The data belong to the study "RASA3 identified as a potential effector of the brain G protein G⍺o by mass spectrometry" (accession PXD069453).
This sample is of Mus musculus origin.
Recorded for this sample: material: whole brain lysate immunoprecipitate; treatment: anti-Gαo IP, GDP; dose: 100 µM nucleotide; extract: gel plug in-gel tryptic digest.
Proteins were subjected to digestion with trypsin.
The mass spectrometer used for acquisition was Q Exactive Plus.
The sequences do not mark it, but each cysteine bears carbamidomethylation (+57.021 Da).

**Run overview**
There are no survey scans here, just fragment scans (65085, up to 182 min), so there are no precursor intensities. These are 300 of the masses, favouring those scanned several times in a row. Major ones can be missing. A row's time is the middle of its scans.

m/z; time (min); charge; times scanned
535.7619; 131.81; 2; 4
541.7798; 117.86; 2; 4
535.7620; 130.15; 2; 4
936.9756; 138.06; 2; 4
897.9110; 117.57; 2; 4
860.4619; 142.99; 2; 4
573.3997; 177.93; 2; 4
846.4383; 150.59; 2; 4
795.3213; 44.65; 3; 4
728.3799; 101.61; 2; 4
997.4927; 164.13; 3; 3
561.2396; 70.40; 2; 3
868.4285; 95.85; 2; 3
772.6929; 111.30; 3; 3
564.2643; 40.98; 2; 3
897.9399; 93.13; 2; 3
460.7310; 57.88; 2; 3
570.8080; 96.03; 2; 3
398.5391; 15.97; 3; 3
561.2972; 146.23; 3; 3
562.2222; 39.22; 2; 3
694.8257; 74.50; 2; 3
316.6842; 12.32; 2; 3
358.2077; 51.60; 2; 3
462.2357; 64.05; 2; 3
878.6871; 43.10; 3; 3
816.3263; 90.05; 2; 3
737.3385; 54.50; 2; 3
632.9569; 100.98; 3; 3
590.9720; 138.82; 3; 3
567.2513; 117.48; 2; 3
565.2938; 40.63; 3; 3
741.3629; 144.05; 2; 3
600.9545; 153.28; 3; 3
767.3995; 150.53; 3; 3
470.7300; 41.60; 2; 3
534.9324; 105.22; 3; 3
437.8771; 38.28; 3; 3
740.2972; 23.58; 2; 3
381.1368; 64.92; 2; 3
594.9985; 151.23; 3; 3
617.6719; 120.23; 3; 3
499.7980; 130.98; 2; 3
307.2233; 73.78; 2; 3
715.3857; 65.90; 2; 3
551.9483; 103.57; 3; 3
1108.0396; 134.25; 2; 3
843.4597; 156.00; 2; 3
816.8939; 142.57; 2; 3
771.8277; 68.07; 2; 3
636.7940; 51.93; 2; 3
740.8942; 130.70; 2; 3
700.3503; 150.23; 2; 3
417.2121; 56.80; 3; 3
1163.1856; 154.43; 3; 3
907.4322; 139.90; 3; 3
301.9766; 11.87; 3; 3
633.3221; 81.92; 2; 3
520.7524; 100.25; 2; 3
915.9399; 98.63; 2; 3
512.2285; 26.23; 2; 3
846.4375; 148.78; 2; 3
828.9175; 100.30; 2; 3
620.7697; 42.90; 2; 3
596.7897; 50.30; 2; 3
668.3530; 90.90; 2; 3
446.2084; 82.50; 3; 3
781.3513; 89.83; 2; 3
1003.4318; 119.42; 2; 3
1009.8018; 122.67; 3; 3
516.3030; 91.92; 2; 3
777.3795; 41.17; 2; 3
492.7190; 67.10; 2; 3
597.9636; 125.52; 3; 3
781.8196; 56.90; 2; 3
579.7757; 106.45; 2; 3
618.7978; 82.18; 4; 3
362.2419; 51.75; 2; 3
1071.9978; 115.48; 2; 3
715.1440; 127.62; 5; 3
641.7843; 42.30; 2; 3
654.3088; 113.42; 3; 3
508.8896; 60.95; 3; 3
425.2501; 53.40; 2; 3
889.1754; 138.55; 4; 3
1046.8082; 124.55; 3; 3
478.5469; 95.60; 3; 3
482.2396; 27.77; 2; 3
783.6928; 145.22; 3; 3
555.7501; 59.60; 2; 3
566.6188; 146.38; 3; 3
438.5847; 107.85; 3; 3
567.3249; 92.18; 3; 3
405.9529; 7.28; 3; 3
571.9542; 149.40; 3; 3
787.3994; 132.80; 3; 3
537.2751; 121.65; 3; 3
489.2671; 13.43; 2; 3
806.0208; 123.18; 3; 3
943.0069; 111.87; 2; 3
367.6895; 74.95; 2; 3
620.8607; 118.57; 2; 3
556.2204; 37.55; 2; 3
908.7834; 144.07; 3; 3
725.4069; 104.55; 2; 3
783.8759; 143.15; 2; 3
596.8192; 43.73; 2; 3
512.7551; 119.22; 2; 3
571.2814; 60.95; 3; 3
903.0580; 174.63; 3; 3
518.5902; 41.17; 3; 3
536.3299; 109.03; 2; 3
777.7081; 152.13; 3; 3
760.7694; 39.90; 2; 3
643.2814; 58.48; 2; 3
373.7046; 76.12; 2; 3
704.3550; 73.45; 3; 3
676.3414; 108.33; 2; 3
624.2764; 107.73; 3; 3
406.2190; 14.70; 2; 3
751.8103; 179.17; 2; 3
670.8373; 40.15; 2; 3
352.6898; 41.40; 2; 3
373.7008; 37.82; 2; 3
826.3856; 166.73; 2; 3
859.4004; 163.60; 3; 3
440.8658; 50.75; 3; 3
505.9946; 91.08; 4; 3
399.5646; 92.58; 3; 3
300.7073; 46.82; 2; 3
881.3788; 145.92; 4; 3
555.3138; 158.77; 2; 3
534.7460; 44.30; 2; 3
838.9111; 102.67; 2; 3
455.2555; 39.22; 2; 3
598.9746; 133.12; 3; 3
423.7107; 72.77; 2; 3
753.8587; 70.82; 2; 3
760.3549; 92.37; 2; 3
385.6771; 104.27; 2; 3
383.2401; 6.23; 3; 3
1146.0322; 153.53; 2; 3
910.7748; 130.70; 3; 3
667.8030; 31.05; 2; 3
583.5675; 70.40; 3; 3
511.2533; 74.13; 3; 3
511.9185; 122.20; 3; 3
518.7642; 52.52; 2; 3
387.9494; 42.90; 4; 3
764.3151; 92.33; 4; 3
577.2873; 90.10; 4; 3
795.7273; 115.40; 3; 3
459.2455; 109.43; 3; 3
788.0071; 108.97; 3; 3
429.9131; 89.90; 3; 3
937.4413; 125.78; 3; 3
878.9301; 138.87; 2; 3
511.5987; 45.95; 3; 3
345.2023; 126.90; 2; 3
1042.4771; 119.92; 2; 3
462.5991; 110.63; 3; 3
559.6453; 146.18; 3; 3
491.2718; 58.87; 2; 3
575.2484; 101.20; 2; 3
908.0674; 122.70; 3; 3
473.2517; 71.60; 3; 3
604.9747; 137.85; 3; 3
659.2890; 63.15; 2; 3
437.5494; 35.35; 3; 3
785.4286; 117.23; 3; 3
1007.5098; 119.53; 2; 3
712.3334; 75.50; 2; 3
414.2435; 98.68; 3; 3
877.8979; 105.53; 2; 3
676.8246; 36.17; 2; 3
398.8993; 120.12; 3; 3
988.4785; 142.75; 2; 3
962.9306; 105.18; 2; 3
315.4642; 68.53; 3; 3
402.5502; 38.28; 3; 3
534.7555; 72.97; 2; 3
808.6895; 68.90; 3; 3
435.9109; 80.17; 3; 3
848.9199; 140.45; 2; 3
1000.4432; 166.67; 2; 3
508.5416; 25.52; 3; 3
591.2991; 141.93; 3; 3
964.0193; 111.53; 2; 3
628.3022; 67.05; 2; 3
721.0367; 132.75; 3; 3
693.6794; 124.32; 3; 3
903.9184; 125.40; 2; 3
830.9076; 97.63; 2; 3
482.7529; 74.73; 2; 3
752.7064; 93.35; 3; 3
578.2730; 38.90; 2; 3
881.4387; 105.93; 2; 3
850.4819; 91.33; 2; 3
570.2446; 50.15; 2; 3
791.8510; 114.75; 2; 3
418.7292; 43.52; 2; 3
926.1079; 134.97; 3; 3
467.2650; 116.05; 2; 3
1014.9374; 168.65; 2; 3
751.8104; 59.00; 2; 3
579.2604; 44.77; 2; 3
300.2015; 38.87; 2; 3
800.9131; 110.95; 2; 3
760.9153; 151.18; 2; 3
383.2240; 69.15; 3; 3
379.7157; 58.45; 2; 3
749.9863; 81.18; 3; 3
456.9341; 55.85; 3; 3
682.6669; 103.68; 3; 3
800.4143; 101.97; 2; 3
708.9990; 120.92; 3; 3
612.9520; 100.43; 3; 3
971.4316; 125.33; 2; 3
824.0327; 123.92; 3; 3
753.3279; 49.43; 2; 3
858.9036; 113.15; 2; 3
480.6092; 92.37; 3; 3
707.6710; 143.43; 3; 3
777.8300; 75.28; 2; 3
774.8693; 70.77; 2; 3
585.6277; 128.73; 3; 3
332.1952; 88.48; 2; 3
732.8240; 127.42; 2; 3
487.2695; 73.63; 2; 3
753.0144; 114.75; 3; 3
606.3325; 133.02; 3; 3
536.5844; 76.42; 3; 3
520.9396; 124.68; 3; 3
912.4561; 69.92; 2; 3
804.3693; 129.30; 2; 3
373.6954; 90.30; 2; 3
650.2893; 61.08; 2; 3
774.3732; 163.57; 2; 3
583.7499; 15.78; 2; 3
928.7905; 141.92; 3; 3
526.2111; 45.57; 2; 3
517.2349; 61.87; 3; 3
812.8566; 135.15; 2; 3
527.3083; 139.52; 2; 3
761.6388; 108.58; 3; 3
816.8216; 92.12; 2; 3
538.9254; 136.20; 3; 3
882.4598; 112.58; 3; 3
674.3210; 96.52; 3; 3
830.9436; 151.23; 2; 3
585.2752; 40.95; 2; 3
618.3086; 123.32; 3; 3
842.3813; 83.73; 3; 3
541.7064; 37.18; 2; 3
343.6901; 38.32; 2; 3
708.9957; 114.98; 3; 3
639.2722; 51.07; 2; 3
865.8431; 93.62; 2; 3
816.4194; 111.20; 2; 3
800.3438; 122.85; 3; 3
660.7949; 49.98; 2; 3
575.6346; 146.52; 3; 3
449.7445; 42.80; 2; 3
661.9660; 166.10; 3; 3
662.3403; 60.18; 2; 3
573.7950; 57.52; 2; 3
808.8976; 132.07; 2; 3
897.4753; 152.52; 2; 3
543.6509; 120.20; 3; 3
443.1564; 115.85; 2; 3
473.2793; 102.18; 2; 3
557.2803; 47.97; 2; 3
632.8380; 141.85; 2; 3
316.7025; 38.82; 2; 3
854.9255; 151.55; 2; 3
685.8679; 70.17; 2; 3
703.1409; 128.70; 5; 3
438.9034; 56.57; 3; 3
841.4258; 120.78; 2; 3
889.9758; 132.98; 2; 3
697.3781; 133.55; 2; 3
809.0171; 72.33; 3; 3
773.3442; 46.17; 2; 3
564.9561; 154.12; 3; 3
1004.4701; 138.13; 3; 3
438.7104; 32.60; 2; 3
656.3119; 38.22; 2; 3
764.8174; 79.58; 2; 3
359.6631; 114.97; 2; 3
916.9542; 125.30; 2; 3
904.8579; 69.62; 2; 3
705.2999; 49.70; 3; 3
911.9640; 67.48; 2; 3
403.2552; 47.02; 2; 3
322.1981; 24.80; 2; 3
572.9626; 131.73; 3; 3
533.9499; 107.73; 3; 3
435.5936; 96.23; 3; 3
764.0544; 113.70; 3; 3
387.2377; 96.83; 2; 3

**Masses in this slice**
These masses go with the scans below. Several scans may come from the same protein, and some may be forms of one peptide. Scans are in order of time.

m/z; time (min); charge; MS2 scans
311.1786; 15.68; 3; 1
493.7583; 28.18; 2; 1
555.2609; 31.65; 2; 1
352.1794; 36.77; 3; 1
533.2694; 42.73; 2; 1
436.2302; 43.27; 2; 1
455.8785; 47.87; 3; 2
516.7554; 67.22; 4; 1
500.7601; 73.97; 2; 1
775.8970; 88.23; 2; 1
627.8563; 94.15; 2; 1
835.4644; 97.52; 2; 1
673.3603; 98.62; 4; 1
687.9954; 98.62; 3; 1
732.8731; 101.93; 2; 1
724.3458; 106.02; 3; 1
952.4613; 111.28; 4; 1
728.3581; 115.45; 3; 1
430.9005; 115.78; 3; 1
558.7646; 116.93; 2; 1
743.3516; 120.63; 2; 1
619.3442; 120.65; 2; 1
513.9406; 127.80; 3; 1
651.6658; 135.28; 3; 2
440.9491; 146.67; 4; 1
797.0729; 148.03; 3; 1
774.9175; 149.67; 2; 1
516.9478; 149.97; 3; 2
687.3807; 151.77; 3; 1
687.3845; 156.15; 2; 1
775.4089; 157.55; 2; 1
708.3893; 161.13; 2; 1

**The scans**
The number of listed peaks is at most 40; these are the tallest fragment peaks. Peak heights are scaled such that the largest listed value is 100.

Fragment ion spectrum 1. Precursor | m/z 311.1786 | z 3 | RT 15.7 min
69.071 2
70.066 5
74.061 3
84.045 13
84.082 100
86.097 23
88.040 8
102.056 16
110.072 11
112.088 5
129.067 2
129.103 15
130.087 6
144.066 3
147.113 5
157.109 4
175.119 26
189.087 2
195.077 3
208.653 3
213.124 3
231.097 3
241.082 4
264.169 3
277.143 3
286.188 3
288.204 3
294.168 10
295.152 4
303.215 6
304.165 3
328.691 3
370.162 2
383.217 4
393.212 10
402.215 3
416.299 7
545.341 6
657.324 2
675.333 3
Candidates, best first:
  KEEELRK: 80%
  KEEEIRK: 15%
Identified fragments, taking the likeliest candidate: y1 (147.113), y1++ (74.061), y2 (303.215), y3 (416.299), y3++ (208.653), y4 (545.341), y6++ (402.215), b6++ (393.212), y1-H2O (129.103), y1-NH3 (130.087), y2-NH3 (286.188), y4-H2O++ (264.169), y5-H2O++ (328.691), b3-NH3 (370.162), imm E-H2O (84.045), imm K-NH3 (84.082), imm L/I (86.097), imm E (102.056), imm R-NH3 (112.088)

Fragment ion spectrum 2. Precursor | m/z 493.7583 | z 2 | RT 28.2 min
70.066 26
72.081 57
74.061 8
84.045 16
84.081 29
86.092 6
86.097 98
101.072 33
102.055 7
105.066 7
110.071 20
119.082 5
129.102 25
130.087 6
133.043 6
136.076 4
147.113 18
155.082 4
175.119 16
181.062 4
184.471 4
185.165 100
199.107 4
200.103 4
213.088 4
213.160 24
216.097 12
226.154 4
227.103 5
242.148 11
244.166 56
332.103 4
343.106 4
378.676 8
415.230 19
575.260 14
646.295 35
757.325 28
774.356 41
Candidates, best first:
  VIQACGNPK: 99%
Identified fragments: y1 (147.113), y2 (244.166), y4 (415.230), y5 (575.260), y6 (646.295), y7 (774.356), b2 (213.160), y1-H2O (129.102), y1-NH3 (130.087), y2-H2O (226.154), y7-NH3 (757.325), a2 (185.165), internal QA (200.103), internal IQ (242.148), internal CGN (332.103), imm P (70.066), imm V (72.081), imm Q-NH3 (84.045), imm K-NH3 (84.081), imm L/I (86.097), imm Q (101.072), imm C(cam) (133.043)

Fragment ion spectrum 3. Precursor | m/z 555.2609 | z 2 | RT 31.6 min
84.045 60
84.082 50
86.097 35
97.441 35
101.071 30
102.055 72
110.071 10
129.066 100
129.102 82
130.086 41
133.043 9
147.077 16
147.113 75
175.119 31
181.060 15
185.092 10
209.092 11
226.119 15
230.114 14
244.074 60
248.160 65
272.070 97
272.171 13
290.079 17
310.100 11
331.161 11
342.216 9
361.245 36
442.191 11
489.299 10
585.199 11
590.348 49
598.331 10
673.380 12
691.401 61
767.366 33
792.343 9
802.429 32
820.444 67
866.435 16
Candidates, best first:
  ECETTQITK: 99%
Identified fragments: y1 (147.113), y2 (248.160), y3 (361.245), y4 (489.299), y5 (590.348), y6 (691.401), y7 (820.444), b2 (290.079), y1-H2O (129.102), y1-NH3 (130.086), y6-H2O (673.380), y7-H2O (802.429), b2-H2O (272.070), a1 (102.055), internal TQ (230.114), internal TTQ (331.161), imm E-H2O (84.045), imm K-NH3 (84.082), imm L/I (86.097), imm Q (101.071), imm C(cam) (133.043)

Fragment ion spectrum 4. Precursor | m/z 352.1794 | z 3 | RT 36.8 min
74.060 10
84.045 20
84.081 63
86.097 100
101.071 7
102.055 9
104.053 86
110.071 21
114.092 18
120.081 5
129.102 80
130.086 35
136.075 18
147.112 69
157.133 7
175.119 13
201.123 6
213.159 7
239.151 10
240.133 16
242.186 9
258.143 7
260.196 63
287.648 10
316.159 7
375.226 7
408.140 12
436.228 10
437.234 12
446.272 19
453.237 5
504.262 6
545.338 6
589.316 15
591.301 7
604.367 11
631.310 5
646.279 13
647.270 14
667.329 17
Candidates, best first:
  MQKYEDIK: 99%
Identified fragments: y1 (147.112), y1++ (74.060), y2 (260.196), y3 (375.226), y4 (504.262), y5 (667.329), y1-H2O (129.102), y1-NH3 (130.086), y2-H2O (242.186), y7-H2O++ (453.237), internal YED (408.140), imm E-H2O (84.045), imm K-NH3 (84.081), imm L/I (86.097), imm Q (101.071), imm E (102.055), imm M (104.053), imm Y (136.075)

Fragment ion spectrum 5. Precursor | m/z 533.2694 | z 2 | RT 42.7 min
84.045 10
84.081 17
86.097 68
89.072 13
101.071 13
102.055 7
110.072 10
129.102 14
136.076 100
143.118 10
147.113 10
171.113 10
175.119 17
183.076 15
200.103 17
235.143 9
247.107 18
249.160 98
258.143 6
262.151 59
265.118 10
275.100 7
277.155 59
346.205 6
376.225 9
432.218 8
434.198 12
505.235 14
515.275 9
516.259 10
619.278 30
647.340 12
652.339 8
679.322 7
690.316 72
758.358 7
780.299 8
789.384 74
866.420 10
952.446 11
Candidates, best first:
  LYVANAGDSR: 99%
Identified fragments: y1 (175.119), y2 (262.151), y4 (434.198), y5 (505.235), y6 (619.278), y7 (690.316), y8 (789.384), y9 (952.446), b2 (277.155), b3 (376.225), a2 (249.160), internal VA-CO (143.118), internal VA (171.113), imm L/I (86.097), imm Y (136.076)

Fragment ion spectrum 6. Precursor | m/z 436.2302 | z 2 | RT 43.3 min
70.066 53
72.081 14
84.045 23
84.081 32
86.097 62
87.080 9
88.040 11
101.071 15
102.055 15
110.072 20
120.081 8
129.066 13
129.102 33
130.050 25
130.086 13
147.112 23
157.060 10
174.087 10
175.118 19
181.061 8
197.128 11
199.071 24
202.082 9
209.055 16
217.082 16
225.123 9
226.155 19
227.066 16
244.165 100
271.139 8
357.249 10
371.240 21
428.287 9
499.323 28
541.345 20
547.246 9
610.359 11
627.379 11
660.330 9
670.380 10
Candidates, best first:
  (ac)-DSQAALPK: 85%
  something else: 15%
Identified fragments: y1 (147.112), y2 (244.165), y3 (357.249), y4 (428.287), y5 (499.323), y6 (627.379), y1-H2O (129.102), y1-NH3 (130.086), y2-H2O (226.155), y6-NH3 (610.359), b2-H2O (227.066), a1 (130.050), a2 (217.082), internal QAA (271.139), imm P (70.066), imm Q-NH3 (84.045), imm K-NH3 (84.081), imm L/I (86.097), imm D (88.040), imm Q (101.071)

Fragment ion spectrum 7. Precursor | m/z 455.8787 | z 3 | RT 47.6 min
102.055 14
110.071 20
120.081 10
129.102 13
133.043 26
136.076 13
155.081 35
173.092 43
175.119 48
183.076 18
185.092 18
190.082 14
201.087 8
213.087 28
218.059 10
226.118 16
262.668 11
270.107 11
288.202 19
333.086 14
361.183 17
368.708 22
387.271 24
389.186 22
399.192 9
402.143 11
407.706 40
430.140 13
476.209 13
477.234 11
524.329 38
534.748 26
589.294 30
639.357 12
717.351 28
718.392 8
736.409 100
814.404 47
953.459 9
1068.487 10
Candidates, best first:
  EAPDGCPDHVLR: 99%
Identified fragments: y1 (175.119), y2 (288.202), y3 (387.271), y4 (524.329), y4++ (262.668), y5 (639.357), y6 (736.409), y6++ (368.708), y8 (953.459), y8++ (477.234), y9 (1068.487), y9++ (534.748), y10+++ (389.186), b2 (201.087), y6-H2O (718.392), b2-H2O (183.076), a1 (102.055), a2 (173.092), internal PD-CO (185.092), internal PD (213.087), internal GC (218.059), internal PDG (270.107), internal DGC (333.086), internal PDGC (430.140), imm H (110.071), imm C(cam) (133.043)

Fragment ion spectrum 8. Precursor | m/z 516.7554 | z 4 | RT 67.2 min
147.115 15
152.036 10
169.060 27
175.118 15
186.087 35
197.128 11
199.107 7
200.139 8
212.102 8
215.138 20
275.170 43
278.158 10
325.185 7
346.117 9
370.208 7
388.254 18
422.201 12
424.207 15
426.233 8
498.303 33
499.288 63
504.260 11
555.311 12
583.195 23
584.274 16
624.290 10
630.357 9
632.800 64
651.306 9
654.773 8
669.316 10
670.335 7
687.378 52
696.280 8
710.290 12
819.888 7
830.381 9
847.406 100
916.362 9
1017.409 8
Candidates, best first:
  TPNLSSSLPCSHLDSHRR: 90%
Identified fragments: y1 (175.118), y4 (555.311), y4++ (278.158), y5 (670.335), y8++ (504.260), y9++ (584.274), y10++ (632.800), y10+++ (422.201), y14++ (819.888), b2 (199.107), b4 (426.233), y10-NH3++ (624.290), b7-H2O (669.316), internal PNL (325.185), internal PCSHLD (710.290)

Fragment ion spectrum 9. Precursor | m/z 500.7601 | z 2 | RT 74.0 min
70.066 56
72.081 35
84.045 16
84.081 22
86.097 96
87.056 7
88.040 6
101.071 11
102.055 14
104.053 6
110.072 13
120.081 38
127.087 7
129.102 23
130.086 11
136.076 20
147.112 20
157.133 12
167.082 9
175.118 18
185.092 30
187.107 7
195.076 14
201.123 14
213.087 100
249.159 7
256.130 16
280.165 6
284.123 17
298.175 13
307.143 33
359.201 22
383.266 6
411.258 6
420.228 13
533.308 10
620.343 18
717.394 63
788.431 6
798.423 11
Candidates, best first:
  (+26)-EGAPSLLCK: 80%
  something else: 20%
Identified fragments: y1 (147.112), y2 (307.143), y3 (420.228), y4 (533.308), y5 (620.343), y6 (717.394), y6++ (359.201), y7 (788.431), b2 (213.087), b3 (284.123), y1-H2O (129.102), y1-NH3 (130.086), b2-H2O (195.076), a2 (185.092), a3 (256.130), internal SL (201.123), internal PSL-H2O (280.165), internal PSL (298.175), internal PSLL (411.258), imm P (70.066), imm E-H2O (84.045), imm K-NH3 (84.081), imm L/I (86.097), imm E (102.055)

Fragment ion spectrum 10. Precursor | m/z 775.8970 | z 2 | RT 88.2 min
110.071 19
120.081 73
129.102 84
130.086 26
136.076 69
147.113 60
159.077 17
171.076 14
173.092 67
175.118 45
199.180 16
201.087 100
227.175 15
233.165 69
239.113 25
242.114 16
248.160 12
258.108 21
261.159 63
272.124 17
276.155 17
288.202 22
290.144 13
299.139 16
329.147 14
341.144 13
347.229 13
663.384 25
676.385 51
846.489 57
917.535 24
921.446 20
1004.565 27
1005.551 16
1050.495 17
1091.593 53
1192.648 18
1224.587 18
Candidates, best first:
  AEASTSSAAVSSLIEK: 99%
Identified fragments: y1 (147.113), y2 (276.155), y6 (676.385), y8 (846.489), y9 (917.535), y10 (1004.565), y11 (1091.593), y12 (1192.648), b2 (201.087), b3 (272.124), y1-H2O (129.102), y1-NH3 (130.086), b4-H2O (341.144), a2 (173.092), internal AS (159.077), internal LI-CO (199.180), internal LI (227.175)

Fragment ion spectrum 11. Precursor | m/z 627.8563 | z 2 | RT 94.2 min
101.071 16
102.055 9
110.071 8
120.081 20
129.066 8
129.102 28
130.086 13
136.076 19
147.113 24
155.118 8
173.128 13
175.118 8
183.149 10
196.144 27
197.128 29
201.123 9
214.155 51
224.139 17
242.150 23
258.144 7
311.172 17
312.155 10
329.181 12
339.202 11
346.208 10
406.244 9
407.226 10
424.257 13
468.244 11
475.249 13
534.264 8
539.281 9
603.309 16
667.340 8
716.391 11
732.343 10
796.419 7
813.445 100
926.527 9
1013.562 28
Candidates, best first:
  QLSLPLQEAQK: 99%
Identified fragments: y1 (147.113), y3 (346.208), y4 (475.249), y5 (603.309), y6 (716.391), y7 (813.445), y7++ (407.226), y8 (926.527), y9 (1013.562), b2 (242.150), b3 (329.181), y1-H2O (129.102), y1-NH3 (130.086), y2-NH3 (258.144), y7-NH3 (796.419), b2-H2O (224.139), b3-H2O (311.172), b3-NH3 (312.155), b4-H2O (424.257), a1 (101.071), a2 (214.155), internal LS-CO (173.128), internal LS (201.123), internal PLQ (339.202), internal PLQE (468.244), internal PLQEA (539.281), internal PLQEAQ (667.340), imm E (102.055)

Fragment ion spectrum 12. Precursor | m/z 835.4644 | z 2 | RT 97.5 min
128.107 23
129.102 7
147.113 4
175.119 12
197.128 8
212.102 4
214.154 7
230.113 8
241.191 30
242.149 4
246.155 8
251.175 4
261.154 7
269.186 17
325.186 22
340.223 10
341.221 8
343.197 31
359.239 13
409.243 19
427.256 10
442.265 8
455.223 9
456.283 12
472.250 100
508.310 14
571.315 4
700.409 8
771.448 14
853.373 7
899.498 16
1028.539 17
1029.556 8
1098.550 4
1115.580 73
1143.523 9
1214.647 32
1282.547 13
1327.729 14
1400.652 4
Candidates, best first:
  ITQLVSEQANQVLAR: 99%
Identified fragments: y1 (175.119), y2 (246.155), y3 (359.239), y6 (700.409), y7 (771.448), y9 (1028.539), y10 (1115.580), y11 (1214.647), y12 (1327.729), b3 (343.197), b4 (456.283), y10-NH3 (1098.550), b2-H2O (197.128), b3-H2O (325.186), internal TQ-H2O (212.102), internal QL-CO (214.154), internal TQ (230.113), internal QL (242.149), internal TQLV (442.265)

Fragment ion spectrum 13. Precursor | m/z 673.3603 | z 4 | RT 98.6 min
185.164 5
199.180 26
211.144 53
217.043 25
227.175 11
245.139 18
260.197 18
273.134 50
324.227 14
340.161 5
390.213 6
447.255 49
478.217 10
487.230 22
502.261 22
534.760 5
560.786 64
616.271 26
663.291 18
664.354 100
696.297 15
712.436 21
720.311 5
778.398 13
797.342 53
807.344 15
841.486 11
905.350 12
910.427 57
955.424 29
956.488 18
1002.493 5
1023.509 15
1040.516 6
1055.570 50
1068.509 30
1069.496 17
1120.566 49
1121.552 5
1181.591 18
Candidates, best first: unassigned

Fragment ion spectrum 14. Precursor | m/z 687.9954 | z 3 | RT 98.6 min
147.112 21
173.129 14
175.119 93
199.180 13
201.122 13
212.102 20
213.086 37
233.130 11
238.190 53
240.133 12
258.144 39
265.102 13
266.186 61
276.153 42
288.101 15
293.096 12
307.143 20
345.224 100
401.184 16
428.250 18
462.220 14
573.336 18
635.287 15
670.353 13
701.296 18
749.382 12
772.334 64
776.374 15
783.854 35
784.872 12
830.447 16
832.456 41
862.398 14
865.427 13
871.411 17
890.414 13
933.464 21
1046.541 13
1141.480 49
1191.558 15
Candidates, best first:
  HQFSSNAVTDINLDNVCK: 90%
Identified fragments: y1 (147.112), y2 (307.143), y5 (635.287), y7 (862.398), y10 (1191.558), b6 (701.296), b7 (772.334), b8 (871.411), y16-NH3++ (890.414)

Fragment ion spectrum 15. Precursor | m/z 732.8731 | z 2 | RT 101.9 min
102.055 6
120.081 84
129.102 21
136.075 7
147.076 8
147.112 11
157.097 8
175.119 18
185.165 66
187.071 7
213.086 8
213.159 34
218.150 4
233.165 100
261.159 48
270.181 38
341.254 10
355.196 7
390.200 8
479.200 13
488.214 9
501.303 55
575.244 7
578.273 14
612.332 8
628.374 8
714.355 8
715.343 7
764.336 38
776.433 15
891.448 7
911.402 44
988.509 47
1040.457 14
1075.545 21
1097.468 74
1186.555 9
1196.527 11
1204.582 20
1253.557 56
Candidates, best first:
  FLESPDFQPSVAK: 99%
Identified fragments: y1 (147.112), y2 (218.150), y5 (501.303), y7 (776.433), y8 (891.448), y9 (988.509), y10 (1075.545), y11 (1204.582), b2 (261.159), b3 (390.200), y1-H2O (129.102), y6-NH3 (612.332), a2 (233.165), internal PD (213.086), internal PSVA (355.196), internal PDFQ (488.214), imm E (102.055), imm F (120.081)

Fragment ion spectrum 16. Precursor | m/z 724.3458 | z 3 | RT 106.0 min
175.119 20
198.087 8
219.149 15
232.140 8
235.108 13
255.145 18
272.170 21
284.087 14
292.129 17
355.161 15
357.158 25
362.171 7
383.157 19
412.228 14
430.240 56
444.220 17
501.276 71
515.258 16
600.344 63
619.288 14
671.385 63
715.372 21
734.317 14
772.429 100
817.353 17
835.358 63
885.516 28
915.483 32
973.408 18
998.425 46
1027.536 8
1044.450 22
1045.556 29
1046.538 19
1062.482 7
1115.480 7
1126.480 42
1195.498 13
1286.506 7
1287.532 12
Candidates, best first:
  RSM(ox)IDDTYQCLTAVAGTPR: 99%
Identified fragments: y1 (175.119), y2 (272.170), y4 (430.240), y5 (501.276), y6 (600.344), y7 (671.385), y8 (772.429), y9 (885.516), y10 (1045.556), b5 (619.288), b6 (734.317), b7 (835.358), b8 (998.425), b9 (1126.480), b10 (1286.506), y2-NH3 (255.145), y4-H2O (412.228), y10-H2O (1027.536), b7-H2O (817.353), b9-CH4SO (1062.482), internal YQ (292.129)

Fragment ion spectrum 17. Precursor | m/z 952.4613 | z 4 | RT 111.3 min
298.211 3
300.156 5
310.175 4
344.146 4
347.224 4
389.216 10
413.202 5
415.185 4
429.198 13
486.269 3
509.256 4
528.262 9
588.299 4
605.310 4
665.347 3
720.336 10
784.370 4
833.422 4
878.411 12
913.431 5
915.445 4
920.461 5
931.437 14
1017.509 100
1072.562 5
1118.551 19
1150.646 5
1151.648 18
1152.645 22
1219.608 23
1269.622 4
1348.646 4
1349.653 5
Candidates, best first:
  ALDEVTSSQPPPPPPPPPPTQEAQETTPSLDEELSK: 90%
Identified fragments: y3 (347.224), y5 (605.310), y6 (720.336), y7 (833.422), y8 (920.461), y9 (1017.509), y9++ (509.256), y10 (1118.551), y11 (1219.608), y12 (1348.646), b3 (300.156), b4 (429.198), b5 (528.262), b9 (931.437), y5-NH3 (588.299), b9-H2O (913.431), precursor+++ (1269.622), internal DEV (344.146), internal PPPP (389.216), internal PSLD (413.202), internal PPPPP (486.269), y12 isotope (1349.653)

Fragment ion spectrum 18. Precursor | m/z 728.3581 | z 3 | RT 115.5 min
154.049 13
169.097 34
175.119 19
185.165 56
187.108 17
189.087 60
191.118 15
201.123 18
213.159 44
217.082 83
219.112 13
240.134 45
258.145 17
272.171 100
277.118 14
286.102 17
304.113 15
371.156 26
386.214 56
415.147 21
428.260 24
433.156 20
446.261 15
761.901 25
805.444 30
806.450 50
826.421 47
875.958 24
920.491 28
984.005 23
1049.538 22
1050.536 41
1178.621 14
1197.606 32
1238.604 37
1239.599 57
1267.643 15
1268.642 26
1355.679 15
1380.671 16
Candidates, best first:
  SESEVEEAAAIIAQ(deam)RPDNPR: 75%
  SESEVEEAAAIIAQRPDN(deam)PR: 5%
  something else: 20%
Identified fragments, taking the likeliest candidate: y1 (175.119), y2 (272.171), y3 (386.214), y14++ (761.901), y15++ (826.421), y16++ (875.958), b2 (217.082), b3 (304.113), b4 (433.156), y9-H2O (1049.538), y9-NH3 (1050.536), b3-H2O (286.102), b4-H2O (415.147), a2 (189.087)

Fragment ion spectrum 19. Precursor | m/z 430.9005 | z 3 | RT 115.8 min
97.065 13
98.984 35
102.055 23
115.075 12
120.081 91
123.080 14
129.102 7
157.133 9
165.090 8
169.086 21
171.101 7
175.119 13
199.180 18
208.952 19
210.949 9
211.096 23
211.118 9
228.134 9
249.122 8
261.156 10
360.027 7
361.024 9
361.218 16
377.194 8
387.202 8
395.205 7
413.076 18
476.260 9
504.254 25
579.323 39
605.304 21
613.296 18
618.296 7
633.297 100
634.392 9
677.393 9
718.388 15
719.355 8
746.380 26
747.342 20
Candidates, best first:
  (pyro)-QKEPFVFASVR: 90%
Identified fragments: y1 (175.119), y3 (361.218), y5 (579.323), b5 (613.296), imm E (102.055), imm F (120.081)

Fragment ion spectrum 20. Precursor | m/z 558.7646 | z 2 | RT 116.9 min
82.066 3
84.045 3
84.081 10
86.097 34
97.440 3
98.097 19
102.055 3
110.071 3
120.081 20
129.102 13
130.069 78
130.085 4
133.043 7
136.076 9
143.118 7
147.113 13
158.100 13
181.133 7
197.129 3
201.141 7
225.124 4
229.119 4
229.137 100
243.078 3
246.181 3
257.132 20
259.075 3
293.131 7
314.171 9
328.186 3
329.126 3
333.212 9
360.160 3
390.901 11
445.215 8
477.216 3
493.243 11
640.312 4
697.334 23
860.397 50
Candidates, best first:
  (+26)-VMYGFCSVK: 85%
  something else: 15%
Identified fragments: y1 (147.113), y2 (246.181), y3 (333.212), y4 (493.243), y5 (640.312), y6 (697.334), y7 (860.397), b2 (257.132), b4 (477.216), y1-H2O (129.102), y1-NH3 (130.085), a1 (98.097), a2 (229.137), imm K-NH3 (84.081), imm F (120.081), imm C(cam) (133.043), imm Y (136.076)

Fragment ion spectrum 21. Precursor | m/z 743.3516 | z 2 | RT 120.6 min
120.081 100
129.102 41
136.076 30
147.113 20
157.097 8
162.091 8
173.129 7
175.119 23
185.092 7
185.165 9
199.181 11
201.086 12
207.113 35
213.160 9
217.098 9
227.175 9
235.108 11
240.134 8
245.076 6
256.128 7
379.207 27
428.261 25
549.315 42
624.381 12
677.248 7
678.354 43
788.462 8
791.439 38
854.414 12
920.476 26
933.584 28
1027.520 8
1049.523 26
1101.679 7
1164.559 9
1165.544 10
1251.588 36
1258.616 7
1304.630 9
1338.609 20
Candidates, best first:
  FSSDEELEGLGFR: 90%
Identified fragments: y1 (175.119), y3 (379.207), y5 (549.315), y6 (678.354), y7 (791.439), y8 (920.476), y9 (1049.523), y10 (1164.559), y11 (1251.588), y12 (1338.609), b2 (235.108), b2-H2O (217.098), b6-H2O (677.248), a2 (207.113), internal DE (245.076), imm F (120.081)

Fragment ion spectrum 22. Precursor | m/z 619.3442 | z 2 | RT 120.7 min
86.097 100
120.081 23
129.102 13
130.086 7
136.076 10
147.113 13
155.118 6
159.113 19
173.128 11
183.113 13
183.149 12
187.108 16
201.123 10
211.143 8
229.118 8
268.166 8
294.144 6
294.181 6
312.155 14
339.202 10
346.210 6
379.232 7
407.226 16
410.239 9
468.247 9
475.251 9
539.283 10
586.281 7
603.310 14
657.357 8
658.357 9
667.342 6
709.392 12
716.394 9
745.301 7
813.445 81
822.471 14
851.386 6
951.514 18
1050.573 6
Relative to scan 11, the neutral mass is about 17.02 Da lighter. Shared peaks include that scan's y1, y3, y4, y5, y6, y7 and y7++. Shifted by that mass: scan 11's b3 to 312.155.
Candidates, best first:
  (pyro)-QLSLPLQEAQK: 99%
Identified fragments: y1 (147.113), y3 (346.210), y4 (475.251), y5 (603.310), y6 (716.394), y7 (813.445), y7++ (407.226), b3 (312.155), y1-H2O (129.102), y1-NH3 (130.086), y5-NH3 (586.281), b3-H2O (294.144), internal LS-CO (173.128), internal LS-H2O (183.113), internal LP-CO (183.149), internal LS (201.123), internal LP (211.143), internal PLQ (339.202), internal PLQE (468.247), internal PLQEA (539.283), internal PLQEAQ (667.342), imm L/I (86.097)

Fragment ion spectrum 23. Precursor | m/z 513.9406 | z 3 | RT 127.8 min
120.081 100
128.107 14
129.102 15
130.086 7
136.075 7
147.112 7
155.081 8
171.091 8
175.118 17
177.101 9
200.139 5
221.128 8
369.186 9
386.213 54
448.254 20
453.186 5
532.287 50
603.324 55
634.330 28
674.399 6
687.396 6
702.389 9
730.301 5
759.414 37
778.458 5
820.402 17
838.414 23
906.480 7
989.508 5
Candidates, best first:
  RIFDAVGFTFPNR: 99%
Identified fragments: y1 (175.118), y3 (386.213), y5 (634.330), y7 (838.414), b4 (532.287), b5 (603.324), b6 (702.389), b7 (759.414), b8 (906.480), y3-NH3 (369.186), y7-H2O (820.402), b9-H2O (989.508), a6 (674.399), imm F (120.081)

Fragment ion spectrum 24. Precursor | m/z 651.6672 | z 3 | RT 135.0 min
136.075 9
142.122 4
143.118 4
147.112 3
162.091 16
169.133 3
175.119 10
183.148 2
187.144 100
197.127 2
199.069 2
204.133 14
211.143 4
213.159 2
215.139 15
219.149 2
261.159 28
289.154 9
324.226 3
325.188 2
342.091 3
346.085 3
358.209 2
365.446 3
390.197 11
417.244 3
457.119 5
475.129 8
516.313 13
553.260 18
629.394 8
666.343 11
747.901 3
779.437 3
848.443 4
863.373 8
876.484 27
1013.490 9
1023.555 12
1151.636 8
Candidates, best first:
  TIEDDDLKFPLIYGEGK: 99%
Identified fragments: y1 (147.112), y2 (204.133), y4 (390.197), y5 (553.260), y6 (666.343), y7 (779.437), y8 (876.484), y9 (1023.555), y10 (1151.636), y13++ (747.901), b2 (215.139), b2-H2O (197.127), a2 (187.144), internal PL-CO (183.148), internal PL (211.143), internal PLI (324.226), internal DDD (346.085), internal FPL (358.209), internal EDDD (475.129), imm Y (136.075)

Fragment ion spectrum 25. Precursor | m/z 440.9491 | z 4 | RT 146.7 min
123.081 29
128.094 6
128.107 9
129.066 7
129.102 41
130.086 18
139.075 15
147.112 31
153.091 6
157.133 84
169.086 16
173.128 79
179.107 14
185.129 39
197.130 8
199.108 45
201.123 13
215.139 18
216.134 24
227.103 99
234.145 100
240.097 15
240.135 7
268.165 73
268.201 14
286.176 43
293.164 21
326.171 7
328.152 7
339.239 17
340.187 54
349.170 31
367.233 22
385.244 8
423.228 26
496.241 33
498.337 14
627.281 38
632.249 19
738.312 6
Candidates, best first: unknown

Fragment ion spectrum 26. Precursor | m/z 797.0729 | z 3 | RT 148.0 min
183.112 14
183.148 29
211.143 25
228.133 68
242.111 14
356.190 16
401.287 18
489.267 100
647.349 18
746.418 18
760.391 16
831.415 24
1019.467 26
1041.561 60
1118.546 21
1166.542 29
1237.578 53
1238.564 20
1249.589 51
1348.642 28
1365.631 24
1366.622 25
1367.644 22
Candidates, best first:
  FSRDDVIGEVMVPLAGVDPSTGK: 90%
Identified fragments: y5 (489.267), y8 (760.391), y9 (831.415), y11 (1041.561), b9 (1019.467), b10 (1118.546), b11 (1249.589), b12 (1348.642), internal PL-CO (183.148), internal PL (211.143), internal AGV (228.133)

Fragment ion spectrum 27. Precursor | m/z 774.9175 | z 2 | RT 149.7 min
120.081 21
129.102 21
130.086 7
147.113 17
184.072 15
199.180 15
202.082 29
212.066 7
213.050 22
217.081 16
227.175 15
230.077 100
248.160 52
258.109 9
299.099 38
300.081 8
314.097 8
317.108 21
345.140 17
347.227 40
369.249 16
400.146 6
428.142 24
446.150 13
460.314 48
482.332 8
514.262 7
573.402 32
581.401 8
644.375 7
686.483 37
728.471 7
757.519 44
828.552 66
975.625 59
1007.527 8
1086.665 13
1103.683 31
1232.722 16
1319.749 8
Candidates, best first:
  NDSEQFAALLLVTK: 99%
Identified fragments: y1 (147.113), y2 (248.160), y3 (347.227), y4 (460.314), y5 (573.402), y6 (686.483), y7 (757.519), y8 (828.552), y9 (975.625), y10 (1103.683), y11 (1232.722), y12 (1319.749), b2 (230.077), b3 (317.108), b4 (446.150), y1-H2O (129.102), y1-NH3 (130.086), y10-NH3 (1086.665), b2-H2O (212.066), b2-NH3 (213.050), b3-H2O (299.099), b3-NH3 (300.081), b4-H2O (428.142), a2 (202.082), internal LL-CO (199.180), internal SE (217.081), internal LL (227.175), internal EQ (258.109), internal SEQ (345.140), internal AALL (369.249), imm F (120.081)

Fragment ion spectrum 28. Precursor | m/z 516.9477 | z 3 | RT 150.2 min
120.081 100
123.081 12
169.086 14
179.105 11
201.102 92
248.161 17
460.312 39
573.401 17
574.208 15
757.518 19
Same neutral mass as scan 27, in a different charge state. Recurring here: scan 27's y2, y4, y5 and y7.
Candidates, best first:
  NDSEQFAALLLVTK: 90%
Identified fragments: y2 (248.161), y4 (460.312), y5 (573.401), y7 (757.518), b5 (574.208), imm F (120.081)

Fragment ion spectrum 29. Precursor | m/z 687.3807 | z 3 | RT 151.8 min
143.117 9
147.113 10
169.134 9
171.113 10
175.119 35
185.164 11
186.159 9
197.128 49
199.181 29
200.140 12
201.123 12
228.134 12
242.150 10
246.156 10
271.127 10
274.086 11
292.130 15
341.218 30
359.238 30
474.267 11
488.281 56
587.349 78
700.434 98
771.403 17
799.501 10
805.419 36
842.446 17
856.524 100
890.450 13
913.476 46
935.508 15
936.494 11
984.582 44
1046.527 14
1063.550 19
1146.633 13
Candidates, best first:
  SVKPEMVAAYQGVLVELAR: 99%
Identified fragments: y1 (175.119), y2 (246.156), y3 (359.238), y4 (488.281), y5 (587.349), y6 (700.434), y7 (799.501), y8 (856.524), y9 (984.582), b7 (771.403), b8 (842.446), b9 (913.476), internal VA-CO (143.117), internal VA (171.113), internal VAA (242.150), internal YQ (292.130)

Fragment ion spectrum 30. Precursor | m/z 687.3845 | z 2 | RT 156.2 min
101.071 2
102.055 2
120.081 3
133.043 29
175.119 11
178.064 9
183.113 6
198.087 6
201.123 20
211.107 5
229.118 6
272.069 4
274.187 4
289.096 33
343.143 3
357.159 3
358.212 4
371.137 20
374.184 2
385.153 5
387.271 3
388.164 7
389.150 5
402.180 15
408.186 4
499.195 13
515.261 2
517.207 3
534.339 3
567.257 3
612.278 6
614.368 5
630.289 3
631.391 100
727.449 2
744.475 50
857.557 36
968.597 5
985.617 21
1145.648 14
Candidates, best first:
  EVCQLLPFLVR: 99%
Identified fragments: y1 (175.119), y2 (274.187), y3 (387.271), y4 (534.339), y5 (631.391), y6 (744.475), y7 (857.557), y8 (985.617), y9 (1145.648), b2 (229.118), b3 (389.150), b4 (517.207), b5 (630.289), y5-NH3 (614.368), y6-NH3 (727.449), y8-NH3 (968.597), b2-H2O (211.107), b3-H2O (371.137), b4-H2O (499.195), b5-H2O (612.278), a1 (102.055), a2 (201.123), internal CQ (289.096), internal LPF (358.212), internal VCQ (388.164), internal CQL (402.180), internal CQLL (515.261), imm Q (101.071), imm F (120.081), imm C(cam) (133.043)

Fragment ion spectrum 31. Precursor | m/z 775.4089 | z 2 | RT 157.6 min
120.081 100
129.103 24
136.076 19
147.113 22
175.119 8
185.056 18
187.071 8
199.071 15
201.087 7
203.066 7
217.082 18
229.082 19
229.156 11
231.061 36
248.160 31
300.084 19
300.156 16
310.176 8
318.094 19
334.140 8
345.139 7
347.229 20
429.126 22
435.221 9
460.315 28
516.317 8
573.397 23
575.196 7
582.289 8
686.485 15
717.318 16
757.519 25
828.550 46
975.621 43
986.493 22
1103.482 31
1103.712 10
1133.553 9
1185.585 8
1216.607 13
Relative to scan 28, the neutral mass is about 0.98 Da heavier. Shared peaks include scan 28's y2, y4, y5 and y7. Moved by the same mass: that scan's b5 to 575.196.
Candidates, best first:
  N(deam)DSEQFAALLLVTK: 99%
Identified fragments: y1 (147.113), y2 (248.160), y3 (347.229), y4 (460.315), y5 (573.397), y6 (686.485), y7 (757.519), y8 (828.550), y9 (975.621), b2 (231.061), b3 (318.094), b5 (575.196), y1-H2O (129.103), b3-H2O (300.084), b4-H2O (429.126), b11-H2O (1185.585), a2 (203.066), internal SE-H2O (199.071), internal SE (217.082), internal SEQ (345.139), imm F (120.081)

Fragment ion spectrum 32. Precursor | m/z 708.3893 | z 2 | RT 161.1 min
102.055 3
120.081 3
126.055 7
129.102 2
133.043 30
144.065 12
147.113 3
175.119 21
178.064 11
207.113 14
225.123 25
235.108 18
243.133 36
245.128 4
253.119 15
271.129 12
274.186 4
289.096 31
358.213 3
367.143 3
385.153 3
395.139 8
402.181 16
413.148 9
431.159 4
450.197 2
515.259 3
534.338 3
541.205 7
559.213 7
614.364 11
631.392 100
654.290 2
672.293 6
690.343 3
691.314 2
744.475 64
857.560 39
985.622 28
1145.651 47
Candidates, best first:
  (ac)-EVCQLLPFLVR: 50%
  something else: 50%
Identified fragments: y1 (175.119), y2 (274.186), y4 (534.338), y5 (631.392), y6 (744.475), y7 (857.560), y8 (985.622), y9 (1145.651), b2 (271.129), b3 (431.159), b4 (559.213), b5 (672.293), y5-NH3 (614.364), b2-H2O (253.119), b3-H2O (413.148), b4-H2O (541.205), b5-H2O (654.290), a1 (144.065), a2 (243.133), internal PF (245.128), internal CQ (289.096), internal LPF (358.213), internal CQL (402.181), imm E (102.055), imm F (120.081), imm C(cam) (133.043)

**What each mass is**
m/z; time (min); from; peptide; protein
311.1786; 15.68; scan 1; KEEELRK (I or L uncertain); Dbn1 (or a close relative)
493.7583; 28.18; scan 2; VIQACGNPK; Gpc1
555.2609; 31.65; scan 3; ECETTQITK; Gucy1a2
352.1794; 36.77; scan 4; MQKYEDIK; Gpm6a
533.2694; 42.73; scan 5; LYVANAGDSR; Ppm1h (or a close relative)
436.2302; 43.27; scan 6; (ac)-DSQAALPK; Dbn1
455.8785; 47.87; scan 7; EAPDGCPDHVLR; Ncdn
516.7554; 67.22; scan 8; TPNLSSSLPCSHLDSHRR; Dbn1
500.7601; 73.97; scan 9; (+26)-EGAPSLLCK (uncertain); Ncdn, if the peptide is right
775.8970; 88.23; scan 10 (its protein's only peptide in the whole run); AEASTSSAAVSSLIEK; Fgd1 (rests on one peptide)
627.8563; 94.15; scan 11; QLSLPLQEAQK; Ap2a1
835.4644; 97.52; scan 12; ITQLVSEQANQVLAR; Kif21a
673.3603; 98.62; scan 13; unknown; -
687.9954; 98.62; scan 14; HQFSSNAVTDINLDNVCK; Usp34
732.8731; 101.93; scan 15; FLESPDFQPSVAK; Ppp2r5b
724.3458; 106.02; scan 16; RSM(ox)IDDTYQCLTAVAGTPR; Ncdn
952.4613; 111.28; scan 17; ALDEVTSSQPPPPPPPPPPTQEAQETTPSLDEELSK; Dbn1
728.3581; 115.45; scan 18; SESEVEEAAAIIAQ(deam)RPDNPR (uncertain); Dbn1, if the peptide is right
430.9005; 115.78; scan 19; (pyro)-QKEPFVFASVR; Ncdn
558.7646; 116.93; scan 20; (+26)-VMYGFCSVK; Dbn1
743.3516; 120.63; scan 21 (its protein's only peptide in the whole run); FSSDEELEGLGFR; Neto2 (rests on one peptide)
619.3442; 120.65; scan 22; (pyro)-QLSLPLQEAQK; Ap2a1
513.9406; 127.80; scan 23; RIFDAVGFTFPNR; Ncdn
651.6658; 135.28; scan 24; TIEDDDLKFPLIYGEGK; Ppm1h
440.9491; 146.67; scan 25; unknown; -
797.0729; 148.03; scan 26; FSRDDVIGEVMVPLAGVDPSTGK; Syt11
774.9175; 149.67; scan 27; NDSEQFAALLLVTK; Ncdn
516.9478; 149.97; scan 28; NDSEQFAALLLVTK; Ncdn
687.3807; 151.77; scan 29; SVKPEMVAAYQGVLVELAR; Ncdn
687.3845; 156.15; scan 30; EVCQLLPFLVR; Ncdn
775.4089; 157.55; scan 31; N(deam)DSEQFAALLLVTK; Ncdn
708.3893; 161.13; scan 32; (ac)-EVCQLLPFLVR (only a guess); Ncdn, if the peptide is right

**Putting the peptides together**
- Scans 1, 6, 8, 17 and 20: 5 peptides of Drebrin (Dbn1, Q9QXS6). These scans cover residues 63-79, 186-192, 358-375 and 403-438 of its 706 residues. 1 of the peptides could also come from a close relative. Scan 18 may belong here too.
- Scans 5 and 24: 2 peptides of Protein phosphatase 1H (Ppm1h, Q3UYC0). These scans cover residues 280-289 and 361-377 of its 513 residues. 1 of the peptides could also come from a close relative.
- Scans 7, 16, 19, 23, 27, 28, 29, 30 and 31: 7 peptides of Neurochondrin (Ncdn, Q9Z0E0). These scans cover residues 48-61, 75-87, 93-104, 149-167, 387-397, 413-423 and 678-696 of its 729 residues. Scans 9 and 32 may belong here too.